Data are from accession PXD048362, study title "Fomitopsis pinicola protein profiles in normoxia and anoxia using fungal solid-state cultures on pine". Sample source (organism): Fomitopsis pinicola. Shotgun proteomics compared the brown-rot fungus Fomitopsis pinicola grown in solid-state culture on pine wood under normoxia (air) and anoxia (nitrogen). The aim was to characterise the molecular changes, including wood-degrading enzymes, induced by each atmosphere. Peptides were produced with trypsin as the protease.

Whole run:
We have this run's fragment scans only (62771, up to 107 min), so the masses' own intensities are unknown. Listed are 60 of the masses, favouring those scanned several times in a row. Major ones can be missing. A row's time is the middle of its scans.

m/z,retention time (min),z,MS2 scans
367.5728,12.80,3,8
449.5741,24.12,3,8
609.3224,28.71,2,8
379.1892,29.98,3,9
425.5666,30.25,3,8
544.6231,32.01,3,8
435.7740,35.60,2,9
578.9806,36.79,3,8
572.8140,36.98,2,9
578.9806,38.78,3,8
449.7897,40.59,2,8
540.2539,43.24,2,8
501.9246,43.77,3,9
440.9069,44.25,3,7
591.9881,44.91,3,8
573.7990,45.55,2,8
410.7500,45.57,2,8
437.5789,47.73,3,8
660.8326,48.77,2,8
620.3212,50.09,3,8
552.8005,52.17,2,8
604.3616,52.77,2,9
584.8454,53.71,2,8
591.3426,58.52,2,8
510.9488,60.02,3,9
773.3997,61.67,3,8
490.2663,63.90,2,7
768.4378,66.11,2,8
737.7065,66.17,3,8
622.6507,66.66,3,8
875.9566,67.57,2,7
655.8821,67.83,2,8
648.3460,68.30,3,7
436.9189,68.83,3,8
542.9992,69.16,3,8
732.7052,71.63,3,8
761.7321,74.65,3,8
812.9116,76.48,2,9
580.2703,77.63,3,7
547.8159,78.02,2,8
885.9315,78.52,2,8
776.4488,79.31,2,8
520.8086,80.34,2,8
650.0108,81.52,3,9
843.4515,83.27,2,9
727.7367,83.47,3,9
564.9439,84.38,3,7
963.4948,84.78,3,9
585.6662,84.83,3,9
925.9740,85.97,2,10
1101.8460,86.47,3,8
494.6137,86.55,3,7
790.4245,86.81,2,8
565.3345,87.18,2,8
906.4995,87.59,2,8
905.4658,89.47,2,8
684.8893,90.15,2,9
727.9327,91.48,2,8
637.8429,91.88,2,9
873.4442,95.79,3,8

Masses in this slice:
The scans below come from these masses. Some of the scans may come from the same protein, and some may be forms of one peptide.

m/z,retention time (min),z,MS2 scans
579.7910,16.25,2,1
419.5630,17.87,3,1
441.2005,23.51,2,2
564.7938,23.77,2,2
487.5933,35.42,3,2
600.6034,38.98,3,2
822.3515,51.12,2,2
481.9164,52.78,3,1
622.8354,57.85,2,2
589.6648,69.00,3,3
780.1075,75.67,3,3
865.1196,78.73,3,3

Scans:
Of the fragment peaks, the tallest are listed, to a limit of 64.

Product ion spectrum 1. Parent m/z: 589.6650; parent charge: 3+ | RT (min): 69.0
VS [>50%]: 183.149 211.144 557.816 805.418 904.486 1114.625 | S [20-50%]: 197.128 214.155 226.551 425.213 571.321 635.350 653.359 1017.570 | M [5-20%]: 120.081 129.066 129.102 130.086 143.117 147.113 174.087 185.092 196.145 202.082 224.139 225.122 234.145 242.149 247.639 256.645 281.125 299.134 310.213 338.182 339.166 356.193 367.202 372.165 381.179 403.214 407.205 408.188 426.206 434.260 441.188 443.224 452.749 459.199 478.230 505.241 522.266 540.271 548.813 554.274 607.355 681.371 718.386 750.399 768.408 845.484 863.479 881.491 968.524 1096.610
Hits:
  QLNSPIPLVSFHSISK (confident)
From: Aminotransferase class I/classII large domain-containing protein (FOMPIDRAFT_1056176, S8DI93, Fomitopsis schrenkii)
Labelled peaks: 120.08 [imm(F)], 129.10 [y1-18], 130.09 [y1-17], 147.11 [y1], 174.09 [NS-28 internal], 183.15 [PI-28 internal], 185.09 [SP internal], 202.08 [NS internal], 211.14 [PI internal], 214.16 [a2], 224.14 [b2-18], 225.12 [b2-17], 234.15 [y2], 242.15 [b2], 281.13 [NSP-18 internal], 299.13 [NSP internal], 310.21 [PLV internal], 338.18 [b3-18], 339.17 [b3-17], 356.19 [b3], 372.17 [SFH internal], 403.21 [y7^2+], 425.21 [b4-18], 434.26 [y4], 443.22 [b4], 452.75 [y8^2+], 459.20 [SFHS internal], 522.27 [b5-18], 540.27 [b5], 548.81 [y10-18^2+], 557.82 [y10^2+], 571.32 [y5], 635.35 [b6-18], 653.36 [b6], 681.37 [PLVSFH internal], 718.39 [y6], 805.42 [y7], 845.48 [b8-18], 904.49 [y8], 1017.57 [y9], 1096.61 [y10-18], 1114.63 [y10]

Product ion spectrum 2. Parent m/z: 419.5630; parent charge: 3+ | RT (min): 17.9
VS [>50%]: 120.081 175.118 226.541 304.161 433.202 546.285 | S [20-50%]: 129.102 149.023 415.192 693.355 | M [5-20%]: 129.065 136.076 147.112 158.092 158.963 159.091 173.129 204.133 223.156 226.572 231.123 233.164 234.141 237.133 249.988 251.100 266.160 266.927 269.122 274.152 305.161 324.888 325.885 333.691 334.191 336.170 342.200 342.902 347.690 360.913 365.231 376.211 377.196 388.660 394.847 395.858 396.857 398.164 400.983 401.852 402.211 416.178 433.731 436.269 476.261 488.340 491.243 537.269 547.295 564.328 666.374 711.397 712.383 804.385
Hits:
  KHVAQFIEER (confident)
From: Aminotransferase class I/classII large domain-containing protein (FOMPIDRAFT_1056176, S8DI93, Fomitopsis schrenkii)
Labelled peaks: 120.08 [imm(F)], 158.09 [y1-17], 175.12 [y1], 237.13 [HV internal], 266.16 [b2], 274.15 [b5-17^2+], 304.16 [y2], 347.69 [b6-17^2+], 365.23 [b3], 402.21 [y6-18^2+], 415.19 [y3-18], 416.18 [y3-17], 433.20 [y3], 436.27 [b4], 546.29 [y4], 547.30 [b5-17], 564.33 [b5], 693.36 [y5], 711.40 [b6], 804.39 [y6-17]

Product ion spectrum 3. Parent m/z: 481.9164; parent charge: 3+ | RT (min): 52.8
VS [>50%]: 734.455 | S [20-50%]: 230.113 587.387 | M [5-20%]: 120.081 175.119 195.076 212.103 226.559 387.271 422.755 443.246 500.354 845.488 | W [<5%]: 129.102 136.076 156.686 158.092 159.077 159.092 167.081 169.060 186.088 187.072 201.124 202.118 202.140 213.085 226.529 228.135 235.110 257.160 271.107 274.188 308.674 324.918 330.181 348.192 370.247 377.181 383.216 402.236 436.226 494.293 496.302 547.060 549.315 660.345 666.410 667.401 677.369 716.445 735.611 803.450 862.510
Hits:
  [-17.0265]-QETDAIHAVLAHR (fairly confident)
From: Aminotransferase class I/classII large domain-containing protein (FOMPIDRAFT_1056176, S8DI93, Fomitopsis schrenkii)
Labelled peaks: 158.09 [y1-17], 175.12 [y1], 213.09 [a2], 383.22 [y3], 402.24 [y7^2+], 494.29 [y9^2+], 496.30 [y4], 666.41 [y6], 803.45 [y7]
Apparently also in the isolation window: TQFSIIVR (2+, m/z 482.28): 230.11 [b2], 274.19 [y2], 377.18 [b3], 387.27 [y3], 500.35 [y4], 587.39 [y5], 734.46 [y6], 862.51 [y7]

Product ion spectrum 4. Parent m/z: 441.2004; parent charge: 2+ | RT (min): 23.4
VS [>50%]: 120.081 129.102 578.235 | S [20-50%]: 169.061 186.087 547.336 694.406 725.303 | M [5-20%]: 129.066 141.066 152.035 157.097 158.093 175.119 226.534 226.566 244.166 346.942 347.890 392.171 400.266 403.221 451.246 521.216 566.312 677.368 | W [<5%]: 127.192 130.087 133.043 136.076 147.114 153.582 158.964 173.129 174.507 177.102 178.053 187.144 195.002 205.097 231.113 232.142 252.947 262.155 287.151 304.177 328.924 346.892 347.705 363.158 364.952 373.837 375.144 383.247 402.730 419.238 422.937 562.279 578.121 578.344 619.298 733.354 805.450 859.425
Hits:
  GVFGEC[+57.0215]GR (confident)
From: Aminotransferase class I/classII large domain-containing protein (FOMPIDRAFT_1056176, S8DI93, Fomitopsis schrenkii)
Labelled peaks: 120.08 [imm(F)], 129.10 [a2], 133.04 [imm(C(cam))], 157.10 [b2], 158.09 [y1-17], 175.12 [y1], 177.10 [FG-28 internal], 205.10 [FG internal], 232.14 [y2], 363.16 [y6^2+], 375.14 [y3-17], 392.17 [y3], 521.22 [y4], 578.24 [y5], 725.30 [y6]

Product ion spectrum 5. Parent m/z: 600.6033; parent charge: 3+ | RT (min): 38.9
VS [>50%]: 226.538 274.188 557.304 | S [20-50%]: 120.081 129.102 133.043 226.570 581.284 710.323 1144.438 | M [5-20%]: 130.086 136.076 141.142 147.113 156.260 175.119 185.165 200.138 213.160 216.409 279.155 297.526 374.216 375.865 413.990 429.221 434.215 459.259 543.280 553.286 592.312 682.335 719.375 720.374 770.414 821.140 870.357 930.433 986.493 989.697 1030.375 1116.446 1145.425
Hits:
  RGGYFEC[+57.0215]C[+57.0215]NVPADVR (confident)
From: Aminotransferase class I/classII large domain-containing protein (FOMPIDRAFT_1056176, S8DI93, Fomitopsis schrenkii)
Labelled peaks: 120.08 [imm(F)], 133.04 [imm(C(cam))], 136.08 [imm(Y)], 175.12 [y1], 274.19 [y2], 279.16 [y5^2+], 434.22 [b4], 553.29 [a5], 557.30 [y5], 581.28 [b5], 682.34 [a6], 710.32 [b6], 770.41 [y7], 870.36 [b7], 1144.44 [b9]

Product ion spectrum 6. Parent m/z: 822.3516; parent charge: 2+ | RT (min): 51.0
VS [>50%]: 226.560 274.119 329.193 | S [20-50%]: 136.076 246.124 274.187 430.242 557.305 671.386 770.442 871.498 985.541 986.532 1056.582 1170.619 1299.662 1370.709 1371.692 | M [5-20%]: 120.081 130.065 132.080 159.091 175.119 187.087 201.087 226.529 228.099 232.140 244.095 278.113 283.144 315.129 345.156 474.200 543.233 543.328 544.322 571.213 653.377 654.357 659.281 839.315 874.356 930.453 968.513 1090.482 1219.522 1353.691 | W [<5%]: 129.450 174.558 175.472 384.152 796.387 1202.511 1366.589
Against scan 5, this peptide measures about 156.10 Da lighter. Recurring here: that scan's y1, y2 and y5. Shifted by that mass: that scan's b4 to 278.11 (b3 here).
Hits:
  GGYFEC[+57.0215]C[+57.0215]NVPADVR (confident)
From: Aminotransferase class I/classII large domain-containing protein (FOMPIDRAFT_1056176, S8DI93, Fomitopsis schrenkii)
Labelled peaks: 120.08 [imm(F)], 136.08 [imm(Y)], 175.12 [y1], 274.19 [y2], 278.11 [b3], 557.31 [y5], 930.45 [y8], 1090.48 [y9], 1219.52 [y10], 1366.59 [y11]
Apparently also in the isolation window: SWAENANTVQLTPGR (2+, m/z 822.41): 232.14 [y2], 274.12 [b2], 329.19 [y3], 345.16 [b3], 430.24 [y4], 474.20 [b4], 543.33 [y5], 659.28 [b6], 671.39 [y6], 871.50 [y8], 985.54 [y9], 1056.58 [y10], 1170.62 [y11], 1299.66 [y12], 1370.71 [y13]

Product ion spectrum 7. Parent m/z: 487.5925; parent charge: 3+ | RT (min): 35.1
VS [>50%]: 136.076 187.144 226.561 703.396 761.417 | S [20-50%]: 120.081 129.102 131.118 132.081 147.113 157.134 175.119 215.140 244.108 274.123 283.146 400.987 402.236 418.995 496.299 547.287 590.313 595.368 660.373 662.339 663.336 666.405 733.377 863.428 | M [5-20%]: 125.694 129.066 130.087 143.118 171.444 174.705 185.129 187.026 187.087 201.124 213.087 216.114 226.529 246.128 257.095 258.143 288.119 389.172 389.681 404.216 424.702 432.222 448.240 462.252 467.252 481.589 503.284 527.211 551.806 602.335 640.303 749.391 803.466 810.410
Compared with scan 3, this peptide measures about 17.03 Da heavier. Shared peaks include that scan's y1, y4, y6, y7 and y7^2+.
Hits:
  QETDAIHAVLAHR (confident)
From: Aminotransferase class I/classII large domain-containing protein (FOMPIDRAFT_1056176, S8DI93, Fomitopsis schrenkii)
Labelled peaks: 175.12 [y1], 402.24 [y7^2+], 424.70 [b8-18^2+], 481.59 [parent-18^3+], 496.30 [y4], 527.21 [b5-18], 551.81 [y10^2+], 595.37 [y5], 602.34 [y11^2+], 666.41 [y6], 803.47 [y7]

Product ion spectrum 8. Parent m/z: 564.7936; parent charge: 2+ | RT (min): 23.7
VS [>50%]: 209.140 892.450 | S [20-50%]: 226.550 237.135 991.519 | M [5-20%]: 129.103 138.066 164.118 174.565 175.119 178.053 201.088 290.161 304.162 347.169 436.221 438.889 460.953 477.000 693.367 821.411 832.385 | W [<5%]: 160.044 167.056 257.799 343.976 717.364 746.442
Against scan 2, the neutral mass is about 128.09 Da lighter. Shared peaks include scan 2's y1 and y2. Moved by the same mass: scan 2's b3 to 237.14 (b2 here).
Hits:
  HVAQFIEER (confident)
From: Aminotransferase class I/classII large domain-containing protein (FOMPIDRAFT_1056176, S8DI93, Fomitopsis schrenkii)
Labelled peaks: 175.12 [y1], 209.14 [a2], 237.14 [b2], 290.16 [b3-18], 304.16 [y2], 347.17 [AQF internal], 821.41 [y6], 892.45 [y7], 991.52 [y8]

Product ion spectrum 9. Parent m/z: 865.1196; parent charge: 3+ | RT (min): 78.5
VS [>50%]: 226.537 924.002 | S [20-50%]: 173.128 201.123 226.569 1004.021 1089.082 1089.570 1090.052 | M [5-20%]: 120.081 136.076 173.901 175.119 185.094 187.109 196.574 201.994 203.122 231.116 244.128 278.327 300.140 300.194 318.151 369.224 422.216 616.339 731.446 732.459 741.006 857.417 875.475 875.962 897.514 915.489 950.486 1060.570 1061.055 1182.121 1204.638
Hits:
  MVSVGLC[+57.0215]PPLSGQVGVDC[+57.0215]LVRPPR (fairly confident)
From: Aminotransferase class I/classII large domain-containing protein (FOMPIDRAFT_1056176, S8DI93, Fomitopsis schrenkii)
Labelled peaks: 173.13 [LS-28 internal], 175.12 [y1], 187.11 [VS internal], 201.12 [LS internal], 203.12 [a2], 231.12 [b2], 244.13 [SVG internal], 300.14 [b3-18], 318.15 [b3], 369.22 [y3], 875.48 [y16^2+], 897.51 [y7], 915.49 [y17-17^2+], 924.00 [y17^2+], 1004.02 [y18^2+], 1060.57 [y19^2+], 1089.08 [y20^2+], 1182.12 [y22^2+]

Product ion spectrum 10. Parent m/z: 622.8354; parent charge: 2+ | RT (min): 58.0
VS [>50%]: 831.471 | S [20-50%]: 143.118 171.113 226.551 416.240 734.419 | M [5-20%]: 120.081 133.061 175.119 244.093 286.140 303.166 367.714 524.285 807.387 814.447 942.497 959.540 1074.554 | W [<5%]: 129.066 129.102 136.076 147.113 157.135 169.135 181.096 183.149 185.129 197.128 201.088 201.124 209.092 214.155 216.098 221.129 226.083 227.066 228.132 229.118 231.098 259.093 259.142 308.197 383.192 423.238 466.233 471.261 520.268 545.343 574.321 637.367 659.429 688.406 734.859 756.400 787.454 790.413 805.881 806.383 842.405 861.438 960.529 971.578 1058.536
Hits:
  GLDQPPITFTR (confident)
From: Aminotransferase class I/classII large domain-containing protein (FOMPIDRAFT_1056176, S8DI93, Fomitopsis schrenkii)
Labelled peaks: 120.08 [imm(F)], 143.12 [a2], 171.11 [b2], 175.12 [y1], 201.12 [LD-28 internal], 216.10 [DQ-28 internal], 229.12 [LD internal], 244.09 [DQ internal], 259.14 [y2-17], 286.14 [b3], 308.20 [PPI internal], 367.71 [y6^2+], 416.24 [y7^2+], 423.24 [y3], 471.26 [y8-18^2+], 524.29 [y4], 637.37 [y5], 734.42 [y6], 814.45 [y7-17], 831.47 [y7], 942.50 [y8-17], 1074.55 [y9]

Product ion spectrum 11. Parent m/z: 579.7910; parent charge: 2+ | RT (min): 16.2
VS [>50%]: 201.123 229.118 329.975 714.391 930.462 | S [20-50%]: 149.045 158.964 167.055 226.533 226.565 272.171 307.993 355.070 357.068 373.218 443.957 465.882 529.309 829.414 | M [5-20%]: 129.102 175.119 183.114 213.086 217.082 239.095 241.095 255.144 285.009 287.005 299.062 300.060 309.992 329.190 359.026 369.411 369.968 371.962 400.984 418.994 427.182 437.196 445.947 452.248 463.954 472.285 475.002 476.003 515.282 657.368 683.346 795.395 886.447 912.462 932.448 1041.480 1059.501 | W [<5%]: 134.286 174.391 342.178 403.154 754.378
Hits:
  VETDGQGVTPR (confident)
From: Aminotransferase class I/classII large domain-containing protein (FOMPIDRAFT_1056176, S8DI93, Fomitopsis schrenkii)
Labelled peaks: 175.12 [y1], 201.12 [a2], 217.08 [TD internal], 229.12 [b2], 255.14 [y2-17], 272.17 [y2], 329.19 [y6^2+], 342.18 [GQGV internal], 373.22 [y3], 427.18 [b4-18], 472.29 [y4], 529.31 [y5], 657.37 [y6], 714.39 [y7], 829.41 [y8], 912.46 [y9-18], 930.46 [y9], 1041.48 [y10-18], 1059.50 [y10]

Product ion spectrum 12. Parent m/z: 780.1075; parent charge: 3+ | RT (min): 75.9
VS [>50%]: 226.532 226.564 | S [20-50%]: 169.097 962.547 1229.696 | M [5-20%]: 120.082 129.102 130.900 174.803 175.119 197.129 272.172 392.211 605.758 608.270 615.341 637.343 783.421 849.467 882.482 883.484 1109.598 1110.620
Hits:
  M[+15.9949]RPLTPAVLNPAVLNVQYAVR (fairly confident)
From: Aminotransferase class I/classII large domain-containing protein (FOMPIDRAFT_1056176, S8DI93, Fomitopsis schrenkii)
Labelled peaks: 175.12 [y1], 392.21 [b7^2+], 615.34 [b5], 783.42 [b7], 849.47 [y7], 882.48 [b8], 883.48 [b8 M+1], 962.55 [y8], 1109.60 [b10], 1229.70 [y11]

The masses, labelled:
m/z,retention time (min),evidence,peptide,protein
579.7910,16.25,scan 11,VETDGQGVTPR,Aminotransferase class I/classII large domain-containing protein (S8DI93)
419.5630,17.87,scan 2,KHVAQFIEER,Aminotransferase class I/classII large domain-containing protein (S8DI93)
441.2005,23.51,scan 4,GVFGEC[+57.0215]GR,Aminotransferase class I/classII large domain-containing protein (S8DI93)
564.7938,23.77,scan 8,HVAQFIEER,Aminotransferase class I/classII large domain-containing protein (S8DI93)
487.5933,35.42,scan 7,QETDAIHAVLAHR,Aminotransferase class I/classII large domain-containing protein (S8DI93)
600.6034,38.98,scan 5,RGGYFEC[+57.0215]C[+57.0215]NVPADVR,Aminotransferase class I/classII large domain-containing protein (S8DI93)
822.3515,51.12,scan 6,GGYFEC[+57.0215]C[+57.0215]NVPADVR,Aminotransferase class I/classII large domain-containing protein (S8DI93)
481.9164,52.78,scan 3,[-17.0265]-QETDAIHAVLAHR,Aminotransferase class I/classII large domain-containing protein (S8DI93)
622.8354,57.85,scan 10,GLDQPPITFTR,Aminotransferase class I/classII large domain-containing protein (S8DI93)
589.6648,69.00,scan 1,QLNSPIPLVSFHSISK,Aminotransferase class I/classII large domain-containing protein (S8DI93)
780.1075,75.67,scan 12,M[+15.9949]RPLTPAVLNPAVLNVQYAVR,Aminotransferase class I/classII large domain-containing protein (S8DI93)
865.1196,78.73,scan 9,MVSVGLC[+57.0215]PPLSGQVGVDC[+57.0215]LVRPPR,Aminotransferase class I/classII large domain-containing protein (S8DI93)

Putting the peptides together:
- Scans 1, 2, 3, 4, 5, 6, 7, 8, 9, 10, 11 and 12: 11 peptides of Aminotransferase class I/classII large domain-containing protein (FOMPIDRAFT_1056176, S8DI93, Fomitopsis schrenkii). These scans cover residues 1-21, 61-71, 122-131, 212-222, 283-321, 327-350 and 361-373 of its 482 residues.